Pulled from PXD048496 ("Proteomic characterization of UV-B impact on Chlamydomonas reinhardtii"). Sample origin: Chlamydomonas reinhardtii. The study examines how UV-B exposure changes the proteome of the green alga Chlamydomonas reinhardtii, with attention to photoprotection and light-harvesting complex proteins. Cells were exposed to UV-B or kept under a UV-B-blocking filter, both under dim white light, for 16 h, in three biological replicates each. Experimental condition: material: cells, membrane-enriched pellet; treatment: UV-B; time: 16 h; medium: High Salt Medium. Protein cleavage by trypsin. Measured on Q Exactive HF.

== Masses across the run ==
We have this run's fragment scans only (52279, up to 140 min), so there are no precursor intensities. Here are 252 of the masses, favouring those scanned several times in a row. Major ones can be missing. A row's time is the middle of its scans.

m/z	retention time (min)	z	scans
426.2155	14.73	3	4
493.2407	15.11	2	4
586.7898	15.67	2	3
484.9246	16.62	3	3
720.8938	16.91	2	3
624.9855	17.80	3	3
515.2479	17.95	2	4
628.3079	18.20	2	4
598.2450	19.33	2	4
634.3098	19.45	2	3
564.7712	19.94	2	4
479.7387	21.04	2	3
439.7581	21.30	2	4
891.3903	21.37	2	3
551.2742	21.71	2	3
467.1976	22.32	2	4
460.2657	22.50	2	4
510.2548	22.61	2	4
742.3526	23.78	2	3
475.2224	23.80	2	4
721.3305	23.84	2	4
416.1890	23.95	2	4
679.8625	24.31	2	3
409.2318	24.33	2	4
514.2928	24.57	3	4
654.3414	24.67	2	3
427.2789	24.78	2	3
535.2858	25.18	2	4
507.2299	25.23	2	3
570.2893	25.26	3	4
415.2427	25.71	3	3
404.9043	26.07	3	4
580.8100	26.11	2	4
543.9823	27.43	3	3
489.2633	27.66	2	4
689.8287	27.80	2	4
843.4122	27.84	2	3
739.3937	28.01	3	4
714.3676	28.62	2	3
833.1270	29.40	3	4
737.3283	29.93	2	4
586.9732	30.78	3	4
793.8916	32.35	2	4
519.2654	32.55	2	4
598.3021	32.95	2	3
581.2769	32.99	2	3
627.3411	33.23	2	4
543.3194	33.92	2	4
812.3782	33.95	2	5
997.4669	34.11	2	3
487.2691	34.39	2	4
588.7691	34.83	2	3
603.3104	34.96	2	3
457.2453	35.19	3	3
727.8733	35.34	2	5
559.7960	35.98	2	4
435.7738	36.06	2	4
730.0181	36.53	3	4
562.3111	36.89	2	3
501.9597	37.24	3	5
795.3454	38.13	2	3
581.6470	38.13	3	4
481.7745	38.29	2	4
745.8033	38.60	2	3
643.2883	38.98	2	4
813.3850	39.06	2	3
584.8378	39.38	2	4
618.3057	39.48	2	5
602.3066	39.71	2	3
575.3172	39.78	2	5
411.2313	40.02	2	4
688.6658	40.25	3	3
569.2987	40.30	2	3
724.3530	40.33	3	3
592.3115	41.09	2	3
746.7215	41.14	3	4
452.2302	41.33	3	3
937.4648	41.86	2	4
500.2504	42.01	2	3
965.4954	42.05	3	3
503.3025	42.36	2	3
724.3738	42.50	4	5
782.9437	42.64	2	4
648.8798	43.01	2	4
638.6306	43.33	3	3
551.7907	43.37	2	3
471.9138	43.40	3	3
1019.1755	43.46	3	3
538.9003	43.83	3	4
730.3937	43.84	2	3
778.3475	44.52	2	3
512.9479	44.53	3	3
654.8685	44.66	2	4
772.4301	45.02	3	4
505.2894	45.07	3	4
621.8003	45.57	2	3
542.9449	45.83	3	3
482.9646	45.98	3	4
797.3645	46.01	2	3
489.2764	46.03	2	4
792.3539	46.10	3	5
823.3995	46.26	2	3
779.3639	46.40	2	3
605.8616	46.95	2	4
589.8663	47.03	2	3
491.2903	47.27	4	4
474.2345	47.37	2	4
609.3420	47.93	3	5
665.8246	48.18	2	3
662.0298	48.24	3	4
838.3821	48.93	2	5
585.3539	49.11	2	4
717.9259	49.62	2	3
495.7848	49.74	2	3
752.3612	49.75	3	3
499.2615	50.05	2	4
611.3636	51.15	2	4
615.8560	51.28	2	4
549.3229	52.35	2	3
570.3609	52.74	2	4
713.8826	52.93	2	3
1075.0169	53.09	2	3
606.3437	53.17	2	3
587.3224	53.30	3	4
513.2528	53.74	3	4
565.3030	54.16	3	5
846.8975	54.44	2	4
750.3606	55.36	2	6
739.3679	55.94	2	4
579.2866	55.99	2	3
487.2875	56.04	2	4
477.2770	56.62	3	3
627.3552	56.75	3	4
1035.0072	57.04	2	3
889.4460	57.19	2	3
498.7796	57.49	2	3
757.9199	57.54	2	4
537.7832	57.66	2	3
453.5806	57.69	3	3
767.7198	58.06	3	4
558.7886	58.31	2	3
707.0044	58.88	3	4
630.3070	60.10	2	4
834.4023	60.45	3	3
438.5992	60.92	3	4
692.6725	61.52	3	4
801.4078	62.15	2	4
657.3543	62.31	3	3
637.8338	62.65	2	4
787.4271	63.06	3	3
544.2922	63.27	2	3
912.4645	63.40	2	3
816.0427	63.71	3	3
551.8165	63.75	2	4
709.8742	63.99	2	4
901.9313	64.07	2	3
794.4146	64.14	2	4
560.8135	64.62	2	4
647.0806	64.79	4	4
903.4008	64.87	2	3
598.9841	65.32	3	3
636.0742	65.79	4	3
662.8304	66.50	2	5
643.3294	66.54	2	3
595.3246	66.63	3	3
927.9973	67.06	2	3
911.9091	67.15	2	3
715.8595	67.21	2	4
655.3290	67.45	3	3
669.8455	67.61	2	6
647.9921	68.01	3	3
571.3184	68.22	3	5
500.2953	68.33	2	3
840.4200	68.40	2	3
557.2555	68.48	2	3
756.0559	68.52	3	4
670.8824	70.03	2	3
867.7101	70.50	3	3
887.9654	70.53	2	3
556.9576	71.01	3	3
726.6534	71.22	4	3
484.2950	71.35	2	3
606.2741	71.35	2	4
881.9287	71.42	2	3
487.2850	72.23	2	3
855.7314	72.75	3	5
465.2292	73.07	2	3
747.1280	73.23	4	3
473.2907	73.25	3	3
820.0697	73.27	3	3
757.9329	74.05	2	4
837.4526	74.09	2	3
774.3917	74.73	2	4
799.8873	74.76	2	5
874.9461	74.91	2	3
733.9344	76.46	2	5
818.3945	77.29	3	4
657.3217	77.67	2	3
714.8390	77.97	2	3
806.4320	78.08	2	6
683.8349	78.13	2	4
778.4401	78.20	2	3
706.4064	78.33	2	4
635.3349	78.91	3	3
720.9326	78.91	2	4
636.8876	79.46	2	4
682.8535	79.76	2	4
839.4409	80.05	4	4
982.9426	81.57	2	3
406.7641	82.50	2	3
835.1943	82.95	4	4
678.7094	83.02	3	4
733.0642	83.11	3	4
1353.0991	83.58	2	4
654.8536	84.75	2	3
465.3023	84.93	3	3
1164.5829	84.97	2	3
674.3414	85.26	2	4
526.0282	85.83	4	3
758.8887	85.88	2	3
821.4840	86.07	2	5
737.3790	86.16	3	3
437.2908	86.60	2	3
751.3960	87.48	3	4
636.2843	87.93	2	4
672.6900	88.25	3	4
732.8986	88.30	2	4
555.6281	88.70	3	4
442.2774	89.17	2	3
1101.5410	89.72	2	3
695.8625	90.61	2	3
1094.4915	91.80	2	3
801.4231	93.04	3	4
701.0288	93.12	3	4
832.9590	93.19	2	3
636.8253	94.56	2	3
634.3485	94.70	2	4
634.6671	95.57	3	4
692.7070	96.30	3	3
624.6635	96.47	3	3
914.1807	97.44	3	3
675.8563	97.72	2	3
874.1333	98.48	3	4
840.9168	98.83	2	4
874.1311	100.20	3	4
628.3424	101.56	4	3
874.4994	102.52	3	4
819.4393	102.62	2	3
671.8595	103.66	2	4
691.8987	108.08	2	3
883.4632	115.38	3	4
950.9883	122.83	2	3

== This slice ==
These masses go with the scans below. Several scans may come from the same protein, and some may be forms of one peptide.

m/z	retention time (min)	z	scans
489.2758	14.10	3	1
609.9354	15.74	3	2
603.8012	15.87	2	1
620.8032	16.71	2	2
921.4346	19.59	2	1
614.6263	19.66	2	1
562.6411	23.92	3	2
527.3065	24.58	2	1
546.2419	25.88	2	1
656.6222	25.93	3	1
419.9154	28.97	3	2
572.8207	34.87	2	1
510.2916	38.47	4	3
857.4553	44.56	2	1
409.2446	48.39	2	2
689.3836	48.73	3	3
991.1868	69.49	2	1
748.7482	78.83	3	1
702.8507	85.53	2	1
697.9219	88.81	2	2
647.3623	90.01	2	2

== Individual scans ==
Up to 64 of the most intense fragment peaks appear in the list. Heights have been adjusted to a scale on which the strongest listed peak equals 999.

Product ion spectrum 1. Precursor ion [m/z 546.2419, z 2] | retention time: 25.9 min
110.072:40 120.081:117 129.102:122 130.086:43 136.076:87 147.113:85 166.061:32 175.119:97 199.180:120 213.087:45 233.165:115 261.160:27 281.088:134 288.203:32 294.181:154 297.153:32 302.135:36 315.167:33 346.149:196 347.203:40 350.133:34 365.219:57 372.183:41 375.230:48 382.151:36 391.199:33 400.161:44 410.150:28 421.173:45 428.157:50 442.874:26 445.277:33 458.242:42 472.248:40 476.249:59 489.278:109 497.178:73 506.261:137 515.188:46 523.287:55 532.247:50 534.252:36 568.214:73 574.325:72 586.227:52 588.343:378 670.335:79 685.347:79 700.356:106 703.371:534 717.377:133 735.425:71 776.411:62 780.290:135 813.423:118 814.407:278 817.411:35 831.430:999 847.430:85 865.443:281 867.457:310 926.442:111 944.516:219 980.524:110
Call: (+27.99)-HDFSAPDFK
Probability: 85%
From: Uncharacterized protein (CHLRE_01g007850v5, A8JCW1)
Annotated peaks: 294.181 y2+, 506.261 y4+, 780.290 b7-H2O+, 281.088 b2+, 129.102 y1-H2O+, 120.081 F immonium, 147.113 y1+, 497.178 b4-H2O+, 568.214 b5-H2O+, 586.227 b5+, 428.157 b3+, 515.188 b4+, 400.161 a3+, 130.086 y1-NH3+, 110.072 H immonium, 391.199 y3-H2O+, 166.061 b1+, 410.150 b3-H2O+

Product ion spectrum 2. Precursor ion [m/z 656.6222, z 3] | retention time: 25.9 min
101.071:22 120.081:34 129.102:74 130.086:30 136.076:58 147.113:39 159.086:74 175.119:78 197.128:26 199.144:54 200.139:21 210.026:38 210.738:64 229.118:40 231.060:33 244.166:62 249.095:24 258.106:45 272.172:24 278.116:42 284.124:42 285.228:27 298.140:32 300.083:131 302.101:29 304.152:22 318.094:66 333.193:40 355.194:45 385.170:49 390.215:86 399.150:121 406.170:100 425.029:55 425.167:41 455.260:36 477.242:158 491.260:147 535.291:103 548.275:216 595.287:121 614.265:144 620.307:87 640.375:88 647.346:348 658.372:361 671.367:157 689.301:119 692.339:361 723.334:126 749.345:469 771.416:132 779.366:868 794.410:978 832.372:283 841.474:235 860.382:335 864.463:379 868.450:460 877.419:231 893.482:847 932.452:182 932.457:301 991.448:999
Call: YNQLEAGEDAQEETGWK
Probability: 99%
From: Transmembrane 9 superfamily member (CHLRE_10g439850v5, A8IIL1)
Annotated peaks: 749.345 y6+, 860.382 y7-NH3+, 877.419 y7+, 491.260 y4+, 406.170 b3+, 620.307 y5+, 390.215 y3+, 129.102 y1-H2O+, 136.076 Y immonium, 278.116 b2+, 333.193 y2+, 147.113 y1+, 130.086 y1-NH3+, 101.071 Q immonium

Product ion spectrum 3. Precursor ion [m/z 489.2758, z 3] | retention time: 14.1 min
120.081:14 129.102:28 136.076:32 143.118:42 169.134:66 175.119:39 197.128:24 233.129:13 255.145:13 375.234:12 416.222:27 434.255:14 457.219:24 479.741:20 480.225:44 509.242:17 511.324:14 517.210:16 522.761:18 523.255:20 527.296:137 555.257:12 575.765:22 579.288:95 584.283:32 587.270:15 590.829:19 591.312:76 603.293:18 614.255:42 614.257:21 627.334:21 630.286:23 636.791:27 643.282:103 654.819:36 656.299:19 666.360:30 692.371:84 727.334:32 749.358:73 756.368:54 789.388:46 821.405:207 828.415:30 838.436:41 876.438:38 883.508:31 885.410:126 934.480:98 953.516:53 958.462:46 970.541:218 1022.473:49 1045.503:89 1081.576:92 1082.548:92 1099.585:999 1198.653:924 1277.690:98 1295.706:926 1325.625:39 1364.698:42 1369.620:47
Call: AVPVESSLRPASPR
Probability: 99%
From: riboflavin kinase (CHLRE_01g025250v5, A0A2K3E6B3)
Annotated peaks: 1099.585 y10+, 1295.706 y12+, 1198.653 y11+, 970.541 y9+, 527.296 y5+, 1277.690 y12-H2O+, 1081.576 y10-H2O+, 591.312 y11-NH3++, 169.134 int(VP-CO), 953.516 y9-NH3+, 143.118 a2+, 175.119 y1+, 883.508 y8+, 197.128 int(VP), 590.829 y11-H2O++, 255.145 y2-NH3+

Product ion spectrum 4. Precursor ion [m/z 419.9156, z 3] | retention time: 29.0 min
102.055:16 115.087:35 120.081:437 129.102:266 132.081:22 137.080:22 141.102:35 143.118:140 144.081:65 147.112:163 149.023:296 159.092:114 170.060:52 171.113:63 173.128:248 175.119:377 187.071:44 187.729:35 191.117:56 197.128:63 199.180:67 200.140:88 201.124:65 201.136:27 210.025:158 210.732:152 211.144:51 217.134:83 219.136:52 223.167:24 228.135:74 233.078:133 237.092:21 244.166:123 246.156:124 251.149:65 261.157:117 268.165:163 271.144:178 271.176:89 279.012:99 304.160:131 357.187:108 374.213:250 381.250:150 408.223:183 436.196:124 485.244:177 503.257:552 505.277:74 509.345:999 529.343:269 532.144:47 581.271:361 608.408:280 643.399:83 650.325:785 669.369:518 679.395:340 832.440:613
Call: KPLGLVFEQAR
Probability: 99%
From: PDZ domain-containing protein (CHLRE_05g241655v5, A0A2K3DSJ9)
Annotated peaks: 509.345 b5+, 650.325 y5+, 503.257 y4+, 120.081 F immonium, 175.119 y1+, 608.408 b6+, 374.213 y3+, 485.244 y4-H2O+, 268.165 int(PLG), 381.250 int(PLGL), 246.156 y2+, 357.187 y3-NH3+, 102.055 E immonium

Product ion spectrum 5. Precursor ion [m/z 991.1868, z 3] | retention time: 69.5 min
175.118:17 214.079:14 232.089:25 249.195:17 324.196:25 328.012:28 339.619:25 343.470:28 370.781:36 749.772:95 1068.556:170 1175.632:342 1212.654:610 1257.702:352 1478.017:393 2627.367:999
Call: SSGINYTIIRPGGLSNEPESEVGNVILR
Probability: 60%
From: NAD(P)-binding domain-containing protein (CHLRE_11g467755v5, A0A2K3D7X2), if the peptide is right
Annotated peaks: 2627.367 y24+, 1212.654 y11+, 1175.632 y22++, 1068.556 y20++, 232.089 b3+, 175.118 y1+, 214.079 b3-H2O+

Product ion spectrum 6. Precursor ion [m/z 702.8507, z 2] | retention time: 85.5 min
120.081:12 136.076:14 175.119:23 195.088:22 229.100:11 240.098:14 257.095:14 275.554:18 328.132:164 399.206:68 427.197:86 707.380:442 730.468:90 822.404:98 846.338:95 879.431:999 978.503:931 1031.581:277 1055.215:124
Call: C(+39.99)LAVVGDGFNTIR
Probability: 75%
From: Ribosome-recycling factor, chloroplastic (CHLRE_03g156050v5, A0A2K3DW10), if the peptide is right
Annotated peaks: 879.431 y8+, 978.503 y9+, 707.380 y6+, 328.132 b3+, 822.404 y7+, 427.197 b4+, 399.206 a4+, 175.119 y1+, 257.095 b2+, 120.081 F immonium, 229.100 a2+

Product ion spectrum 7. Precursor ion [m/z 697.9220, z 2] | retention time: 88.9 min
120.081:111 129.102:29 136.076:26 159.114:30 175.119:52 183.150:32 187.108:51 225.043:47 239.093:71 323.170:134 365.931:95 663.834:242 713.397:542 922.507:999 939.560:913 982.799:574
Call: SVLGVLLGEPAALR
Probability: 90%
From: Nuclear pore complex protein Nup85 (CHLRE_08g383650v5, A0A2K3DI91)
Annotated peaks: 939.560 y9+, 713.397 y7+, 175.119 y1+, 187.108 b2+, 159.114 a2+

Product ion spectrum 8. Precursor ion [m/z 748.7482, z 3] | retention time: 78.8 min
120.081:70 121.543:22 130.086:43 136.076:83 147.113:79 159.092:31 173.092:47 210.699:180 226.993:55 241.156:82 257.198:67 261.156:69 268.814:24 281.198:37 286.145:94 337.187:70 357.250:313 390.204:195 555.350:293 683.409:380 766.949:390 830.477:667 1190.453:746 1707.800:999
Call: ANPAILDKITVDYFGAPTPLK
Probability: 90%
From: Ribosome-recycling factor, chloroplastic (CHLRE_03g156050v5, A0A2K3DW10)
Annotated peaks: 830.477 y8+, 683.409 y7+, 357.250 y3+, 555.350 y5+, 136.076 Y immonium, 147.113 y1+, 120.081 F immonium, 130.086 y1-NH3+

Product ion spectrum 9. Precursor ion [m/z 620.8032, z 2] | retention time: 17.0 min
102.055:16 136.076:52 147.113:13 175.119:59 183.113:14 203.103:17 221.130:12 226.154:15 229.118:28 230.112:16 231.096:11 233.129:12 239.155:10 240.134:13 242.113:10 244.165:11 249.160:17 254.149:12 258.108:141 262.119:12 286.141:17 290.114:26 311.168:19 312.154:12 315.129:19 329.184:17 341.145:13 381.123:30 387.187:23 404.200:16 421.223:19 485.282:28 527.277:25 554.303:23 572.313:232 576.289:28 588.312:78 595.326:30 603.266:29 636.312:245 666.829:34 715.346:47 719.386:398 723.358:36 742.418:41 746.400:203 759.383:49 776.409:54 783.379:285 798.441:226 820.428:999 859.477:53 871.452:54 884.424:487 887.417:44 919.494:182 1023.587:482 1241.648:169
Call: AGEVTFSQVM(+15.99)R
Probability: 99%
From: RRM domain-containing protein (CHLRE_01g026450v5, A8HQ72)
Annotated peaks: 820.428 y7-CH4SO+, 884.424 y7+, 719.386 y6-CH4SO+, 783.379 y6+, 636.312 y5+, 572.313 y5-CH4SO+, 919.494 y8-CH4SO+, 258.108 b3+, 175.119 y1+, 485.282 y4-CH4SO+, 387.187 int(GEVT), 421.223 y3+, 286.141 int(GEV), 404.200 y3-NH3+, 102.055 E immonium, 230.112 a3+

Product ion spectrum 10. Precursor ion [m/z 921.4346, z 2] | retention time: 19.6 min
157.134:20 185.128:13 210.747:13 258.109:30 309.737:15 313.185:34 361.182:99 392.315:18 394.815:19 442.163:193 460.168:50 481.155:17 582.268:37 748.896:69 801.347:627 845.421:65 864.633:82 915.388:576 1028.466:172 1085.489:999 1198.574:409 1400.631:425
Call: AIQESDIGINPNNDGER
Probability: 99%
From: Ribosome-recycling factor, chloroplastic (CHLRE_03g156050v5, A0A2K3DW10)
Annotated peaks: 1085.489 y10+, 801.347 y7+, 915.388 y8+, 1400.631 y13+, 1198.574 y11+, 1028.466 y9+, 361.182 y3+, 460.168 int(QESD), 313.185 b3+, 258.109 int(QE), 157.134 a2+, 185.128 b2+

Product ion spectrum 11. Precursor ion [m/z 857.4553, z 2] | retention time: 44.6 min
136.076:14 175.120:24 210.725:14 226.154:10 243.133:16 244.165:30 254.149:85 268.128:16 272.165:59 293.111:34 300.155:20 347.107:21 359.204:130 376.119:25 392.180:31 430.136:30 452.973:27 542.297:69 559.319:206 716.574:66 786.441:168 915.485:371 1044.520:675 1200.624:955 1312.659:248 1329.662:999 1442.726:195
Call: GTLLEK(+27.99)EENITVSPR
Probability: 90%
From: Photosystem I reaction center subunit III, chloroplastic (PSAF, P12356)
Annotated peaks: 1329.662 y11+, 1200.624 y10+, 1044.520 y9+, 915.485 y8+, 1312.659 y11-NH3+, 559.319 y5+, 1442.726 b13+, 786.441 y7+, 359.204 y3+, 254.149 b3-H2O+, 542.297 y5-NH3+, 272.165 b3+, 244.165 a3+, 175.120 y1+, 243.133 int(LE)

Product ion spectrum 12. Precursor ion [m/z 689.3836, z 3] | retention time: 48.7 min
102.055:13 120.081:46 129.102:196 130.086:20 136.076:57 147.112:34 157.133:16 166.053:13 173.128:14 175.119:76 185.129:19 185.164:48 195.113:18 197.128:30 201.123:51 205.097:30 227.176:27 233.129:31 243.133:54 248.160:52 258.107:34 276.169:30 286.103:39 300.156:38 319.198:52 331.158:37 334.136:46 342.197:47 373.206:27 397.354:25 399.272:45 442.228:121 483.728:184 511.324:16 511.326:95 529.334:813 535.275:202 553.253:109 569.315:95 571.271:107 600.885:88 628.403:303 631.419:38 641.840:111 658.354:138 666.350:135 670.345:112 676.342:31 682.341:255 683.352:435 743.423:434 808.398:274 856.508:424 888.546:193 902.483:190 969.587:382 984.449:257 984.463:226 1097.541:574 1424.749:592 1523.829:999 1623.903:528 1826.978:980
Call: GEAKPTDK(+27.99)EIIIDVPLATK
Probability: 35%
Alternatives: (+27.99)-GEAKPTDKEIIIDVPLATK (confidence 35%); GEAK(+27.99)PTDKEIIIDVPLATK (confidence 10%)
These differ only in where the modification sits.
From: Photosystem I reaction center subunit III, chloroplastic (PSAF, P12356), if the peptide is right
Annotated peaks (first sequence): 529.334 y5+, 1097.541 b10+, 743.423 y7+, 856.508 y8+, 969.587 y9+, 628.403 y6+, 984.463 b9+, 129.102 y1-H2O+, 483.728 b9-H2O++, 442.228 int(KPTD), 319.198 y3+, 248.160 y2+, 258.107 b3+, 147.112 y1+, 233.129 b5-H2O++, 130.086 y1-NH3+, 511.324 y5-H2O+, 102.055 E immonium

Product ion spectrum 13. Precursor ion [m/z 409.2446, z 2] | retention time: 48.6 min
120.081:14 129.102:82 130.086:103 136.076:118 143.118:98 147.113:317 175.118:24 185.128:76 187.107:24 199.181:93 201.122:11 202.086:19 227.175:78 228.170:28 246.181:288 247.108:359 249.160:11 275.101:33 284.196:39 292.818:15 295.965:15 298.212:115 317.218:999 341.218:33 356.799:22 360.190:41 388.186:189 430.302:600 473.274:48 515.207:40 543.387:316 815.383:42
Call: (-17.03)-QYLIAVK
Probability: 99%
From: Photosystem I reaction center subunit III, chloroplastic (PSAF, P12356)
Annotated peaks: 317.218 y3+, 430.302 y4+, 247.108 a2+, 147.113 y1+, 543.387 y5+, 246.181 y2+, 388.186 b3+, 136.076 Y immonium, 298.212 int(LIA), 130.086 y1-NH3+, 199.181 int(LI-CO), 129.102 y1-H2O+, 227.175 int(LI), 185.128 int(IA), 360.190 a3+, 284.196 int(IAV), 275.101 b2+, 228.170 y2-H2O+

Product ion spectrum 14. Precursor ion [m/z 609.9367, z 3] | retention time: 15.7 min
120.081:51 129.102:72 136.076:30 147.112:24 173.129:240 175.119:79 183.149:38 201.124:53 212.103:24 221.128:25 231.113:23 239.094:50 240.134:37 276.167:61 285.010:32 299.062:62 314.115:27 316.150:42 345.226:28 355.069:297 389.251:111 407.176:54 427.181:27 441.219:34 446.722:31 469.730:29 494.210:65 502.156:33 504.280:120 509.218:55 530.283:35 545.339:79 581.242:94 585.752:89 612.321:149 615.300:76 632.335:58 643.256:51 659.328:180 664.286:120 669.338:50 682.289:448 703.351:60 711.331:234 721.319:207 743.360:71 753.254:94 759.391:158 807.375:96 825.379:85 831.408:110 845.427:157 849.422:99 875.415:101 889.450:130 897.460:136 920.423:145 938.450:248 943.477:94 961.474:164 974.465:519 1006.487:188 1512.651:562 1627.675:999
Call: unidentified

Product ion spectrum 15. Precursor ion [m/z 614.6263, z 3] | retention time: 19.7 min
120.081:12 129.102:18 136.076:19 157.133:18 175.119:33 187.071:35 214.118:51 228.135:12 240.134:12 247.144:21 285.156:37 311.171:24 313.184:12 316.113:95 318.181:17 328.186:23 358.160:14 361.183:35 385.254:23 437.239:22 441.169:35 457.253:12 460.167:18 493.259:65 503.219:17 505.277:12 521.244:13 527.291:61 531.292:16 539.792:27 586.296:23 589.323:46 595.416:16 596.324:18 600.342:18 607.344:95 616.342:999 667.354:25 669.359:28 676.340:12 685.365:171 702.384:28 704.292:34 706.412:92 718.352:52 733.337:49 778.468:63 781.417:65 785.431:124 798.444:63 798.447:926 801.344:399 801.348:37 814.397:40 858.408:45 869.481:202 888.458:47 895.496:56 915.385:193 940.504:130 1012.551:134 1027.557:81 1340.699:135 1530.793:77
Same neutral mass as scan 10, in a different charge state and at about the same time. Recurring here: scan 10's b3+, y3+, y7+ and y8+.
Call: AIQESDIGINPNNDGER
Probability: 90%
From: Ribosome-recycling factor, chloroplastic (CHLRE_03g156050v5, A0A2K3DW10)
Annotated peaks: 915.385 y8+, 814.397 b8+, 801.348 y7+, 361.183 y3+, 704.292 y6+, 175.119 y1+, 157.133 a2+, 313.184 b3+
Likely also present: ADELPTTNPIR (2+, m/z 613.82): 187.071 b2+, 316.113 b3+, 385.254 y3+, 600.342 y5+, 798.447 y7+

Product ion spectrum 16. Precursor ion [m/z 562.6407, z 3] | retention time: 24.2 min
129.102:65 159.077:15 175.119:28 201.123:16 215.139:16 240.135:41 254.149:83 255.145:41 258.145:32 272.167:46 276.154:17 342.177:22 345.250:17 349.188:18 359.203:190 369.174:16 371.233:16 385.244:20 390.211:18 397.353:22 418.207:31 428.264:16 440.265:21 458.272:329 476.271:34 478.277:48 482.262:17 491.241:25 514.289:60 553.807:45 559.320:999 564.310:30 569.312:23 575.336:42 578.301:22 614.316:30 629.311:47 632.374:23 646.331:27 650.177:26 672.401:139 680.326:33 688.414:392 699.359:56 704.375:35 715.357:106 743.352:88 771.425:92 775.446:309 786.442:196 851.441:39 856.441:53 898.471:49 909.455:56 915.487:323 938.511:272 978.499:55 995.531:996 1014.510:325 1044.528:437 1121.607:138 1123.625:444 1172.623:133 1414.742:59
Compared with scan 11, this peptide measures about 28.00 Da lighter. Shared peaks include that scan's y1+, y3+, y5+, y7+, y8+ and y9+. Moved by the same mass: scan 11's b13+ to 1414.742, y10+ to 1172.623.
Call: GTLLEKEENITVSPR
Probability: 99%
From: Photosystem I reaction center subunit III, chloroplastic (PSAF, P12356)
Annotated peaks: 559.320 y5+, 1044.528 y9+, 458.272 y4+, 1014.510 b9+, 915.487 y8+, 786.442 y7+, 359.203 y3+, 672.401 y6+, 1172.623 y10+, 771.425 b7+, 254.149 b3-H2O+, 514.289 b5+, 1414.742 b13+, 699.359 b13-NH3++, 898.471 y8-NH3+, 255.145 y2-NH3+, 240.135 int(EK-H2O), 258.145 int(EK), 175.119 y1+, 578.301 y10-NH3++, 342.177 y3-NH3+, 440.265 y4-H2O+, 385.244 b4+, 215.139 int(TL), 201.123 int(TV), 159.077 b2+

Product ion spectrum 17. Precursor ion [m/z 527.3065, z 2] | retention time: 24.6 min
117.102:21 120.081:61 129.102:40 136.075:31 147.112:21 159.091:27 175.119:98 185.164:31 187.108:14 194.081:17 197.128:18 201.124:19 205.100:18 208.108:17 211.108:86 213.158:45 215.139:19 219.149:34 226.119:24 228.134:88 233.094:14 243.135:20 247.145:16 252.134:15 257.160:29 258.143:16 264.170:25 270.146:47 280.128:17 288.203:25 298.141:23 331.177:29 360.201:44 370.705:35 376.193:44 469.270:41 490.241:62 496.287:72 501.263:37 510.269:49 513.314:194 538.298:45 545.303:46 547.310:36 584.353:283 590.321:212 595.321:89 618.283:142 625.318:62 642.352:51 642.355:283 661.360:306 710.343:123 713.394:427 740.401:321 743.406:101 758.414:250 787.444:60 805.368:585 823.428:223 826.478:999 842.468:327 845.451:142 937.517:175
Call: VQLEAPQLR
Probability: 99%
From: riboflavin kinase (CHLRE_01g025250v5, A0A2K3E6B3)
Annotated peaks: 826.478 y7+, 713.394 y6+, 584.353 y5+, 513.314 y4+, 937.517 y8-NH3+, 175.119 y1+, 228.134 b2+, 211.108 b2-NH3+, 496.287 y4-NH3+, 257.160 y4++, 288.203 y2+, 298.141 int(EAP), 280.128 int(EAP-H2O)

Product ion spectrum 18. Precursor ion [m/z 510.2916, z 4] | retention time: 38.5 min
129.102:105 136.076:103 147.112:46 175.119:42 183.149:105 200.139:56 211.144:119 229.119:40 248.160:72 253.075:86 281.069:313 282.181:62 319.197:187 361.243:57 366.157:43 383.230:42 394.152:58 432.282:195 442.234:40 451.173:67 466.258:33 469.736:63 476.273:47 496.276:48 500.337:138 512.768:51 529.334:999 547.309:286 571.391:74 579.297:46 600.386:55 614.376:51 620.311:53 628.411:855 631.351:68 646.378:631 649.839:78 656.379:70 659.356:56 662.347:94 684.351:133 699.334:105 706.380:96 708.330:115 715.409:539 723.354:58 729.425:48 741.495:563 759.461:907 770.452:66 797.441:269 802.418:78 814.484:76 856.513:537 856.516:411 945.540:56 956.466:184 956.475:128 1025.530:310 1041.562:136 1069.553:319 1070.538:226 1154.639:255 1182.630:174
Call: GEAKPTDKEIIIDVPLATK
Probability: 99%
From: Photosystem I reaction center subunit III, chloroplastic (PSAF, P12356)
Annotated peaks: 529.334 y5+, 856.513 y8+, 1069.553 b10+, 1154.639 a11+, 432.282 y4+, 319.197 y3+, 956.466 b9+, 1182.630 b11+, 1041.562 a10+, 684.351 int(PTDKEI), 129.102 y1-H2O+, 699.334 b7+, 248.160 y2+, 631.351 b18+++, 469.736 b9-H2O++, 282.181 int(PLA), 147.112 y1+, 383.230 int(PLAT)

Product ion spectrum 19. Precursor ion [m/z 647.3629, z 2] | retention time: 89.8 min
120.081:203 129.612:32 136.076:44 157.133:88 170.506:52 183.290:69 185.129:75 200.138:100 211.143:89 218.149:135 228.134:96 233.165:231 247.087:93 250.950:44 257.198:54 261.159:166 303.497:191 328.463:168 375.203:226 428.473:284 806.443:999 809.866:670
Call: FLNLFGGVLDAK
Probability: 90%
From: NAD(P)-binding domain-containing protein (CHLRE_11g467755v5, A0A2K3D7X2)
Annotated peaks: 806.443 y8+, 233.165 a2+, 375.203 b3+, 120.081 F immonium, 261.159 b2+, 218.149 y2+, 200.138 y2-H2O+, 228.134 int(LN)

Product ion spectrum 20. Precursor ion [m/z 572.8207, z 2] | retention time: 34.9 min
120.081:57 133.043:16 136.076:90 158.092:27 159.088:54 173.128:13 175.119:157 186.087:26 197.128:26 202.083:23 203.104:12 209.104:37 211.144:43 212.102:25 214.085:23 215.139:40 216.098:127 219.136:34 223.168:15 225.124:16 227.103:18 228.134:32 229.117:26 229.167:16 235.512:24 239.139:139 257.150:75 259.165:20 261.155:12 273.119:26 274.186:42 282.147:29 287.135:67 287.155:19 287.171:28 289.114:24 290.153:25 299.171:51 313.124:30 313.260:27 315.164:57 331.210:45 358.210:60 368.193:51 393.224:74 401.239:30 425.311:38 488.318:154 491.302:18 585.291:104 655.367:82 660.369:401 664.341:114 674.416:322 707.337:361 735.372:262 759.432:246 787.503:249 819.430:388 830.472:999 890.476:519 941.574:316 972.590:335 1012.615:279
Call: SGAVAVGDILSR
Probability: 99%
From: PDZ domain-containing protein (CHLRE_05g241655v5, A0A2K3DSJ9)
Annotated peaks: 830.472 y8+, 660.369 y6+, 759.432 y7+, 175.119 y1+, 488.318 y4+, 216.098 b3+, 358.210 y3-NH3+, 315.164 b4+, 299.171 int(GAVA), 368.193 b5-H2O+, 228.134 int(GAV), 287.171 a4+, 158.092 y1-NH3+

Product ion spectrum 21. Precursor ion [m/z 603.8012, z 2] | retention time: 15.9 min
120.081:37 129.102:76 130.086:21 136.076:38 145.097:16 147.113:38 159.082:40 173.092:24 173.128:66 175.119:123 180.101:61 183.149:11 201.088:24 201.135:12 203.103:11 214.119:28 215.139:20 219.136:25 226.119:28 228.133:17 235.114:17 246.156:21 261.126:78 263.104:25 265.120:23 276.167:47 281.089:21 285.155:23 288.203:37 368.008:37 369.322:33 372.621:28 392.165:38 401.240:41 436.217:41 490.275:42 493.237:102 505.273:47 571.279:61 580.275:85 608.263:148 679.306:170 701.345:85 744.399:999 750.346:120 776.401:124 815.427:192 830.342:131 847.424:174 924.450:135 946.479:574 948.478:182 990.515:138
Call: LM(+15.99)MAPGVSASAR
Probability: 90%
From: riboflavin kinase (CHLRE_01g025250v5, A0A2K3E6B3)
Annotated peaks: 744.399 y8+, 946.479 y10+, 175.119 y1+, 261.126 b2+, 392.165 b3+, 226.119 int(APG), 246.156 y2+

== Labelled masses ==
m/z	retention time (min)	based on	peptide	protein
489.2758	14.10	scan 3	AVPVESSLRPASPR	riboflavin kinase (A0A2K3E6B3)
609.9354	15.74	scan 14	not assigned	-
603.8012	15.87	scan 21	LM(+15.99)MAPGVSASAR	riboflavin kinase (A0A2K3E6B3)
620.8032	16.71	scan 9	AGEVTFSQVM(+15.99)R	RRM domain-containing protein (A8HQ72)
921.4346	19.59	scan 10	AIQESDIGINPNNDGER	Ribosome-recycling factor, chloroplastic (A0A2K3DW10)
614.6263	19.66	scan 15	AIQESDIGINPNNDGER	Ribosome-recycling factor, chloroplastic (A0A2K3DW10)
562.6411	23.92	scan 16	GTLLEKEENITVSPR	PSAF
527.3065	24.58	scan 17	VQLEAPQLR	riboflavin kinase (A0A2K3E6B3)
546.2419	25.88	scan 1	(+27.99)-HDFSAPDFK	Uncharacterized protein (A8JCW1)
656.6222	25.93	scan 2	YNQLEAGEDAQEETGWK	Transmembrane 9 superfamily member (A8IIL1)
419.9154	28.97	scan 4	KPLGLVFEQAR	PDZ domain-containing protein (A0A2K3DSJ9)
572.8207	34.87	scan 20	SGAVAVGDILSR	PDZ domain-containing protein (A0A2K3DSJ9)
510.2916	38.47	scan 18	GEAKPTDKEIIIDVPLATK	PSAF
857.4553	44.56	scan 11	GTLLEK(+27.99)EENITVSPR	PSAF
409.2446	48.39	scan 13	(-17.03)-QYLIAVK	PSAF
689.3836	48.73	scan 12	GEAKPTDK(+27.99)EIIIDVPLATK (only a guess)	PSAF, if the peptide is right
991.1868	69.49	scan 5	SSGINYTIIRPGGLSNEPESEVGNVILR (uncertain)	NAD(P)-binding domain-containing protein (A0A2K3D7X2), if the peptide is right
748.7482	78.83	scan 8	ANPAILDKITVDYFGAPTPLK	Ribosome-recycling factor, chloroplastic (A0A2K3DW10)
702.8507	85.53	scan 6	C(+39.99)LAVVGDGFNTIR (uncertain)	Ribosome-recycling factor, chloroplastic (A0A2K3DW10), if the peptide is right
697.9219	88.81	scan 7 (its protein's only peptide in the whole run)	SVLGVLLGEPAALR	Nuclear pore complex protein Nup85 (A0A2K3DI91) (rests on one peptide)
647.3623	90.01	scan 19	FLNLFGGVLDAK	NAD(P)-binding domain-containing protein (A0A2K3D7X2)

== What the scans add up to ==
- Scans 3, 17 and 21: 3 peptides of riboflavin kinase (CHLRE_01g025250v5, A0A2K3E6B3). These scans cover residues 46-59, 67-78 and 373-381 of its 390 residues.
- Scans 4 and 20: 2 peptides of PDZ domain-containing protein (CHLRE_05g241655v5, A0A2K3DSJ9). These scans cover residues 61-71 and 90-101 of its 167 residues.
- Scans 8, 10 and 15: 2 peptides of Ribosome-recycling factor, chloroplastic (CHLRE_03g156050v5, A0A2K3DW10). These scans cover residues 120-140 and 169-185 of its 269 residues. Scan 6 may belong here too.
- Scans 11, 13, 16 and 18: 3 peptides of Photosystem I reaction center subunit III, chloroplastic (PSAF, P12356). These scans cover residues 169-194 and 213-227 of its 227 residues. Scan 12 may belong here too.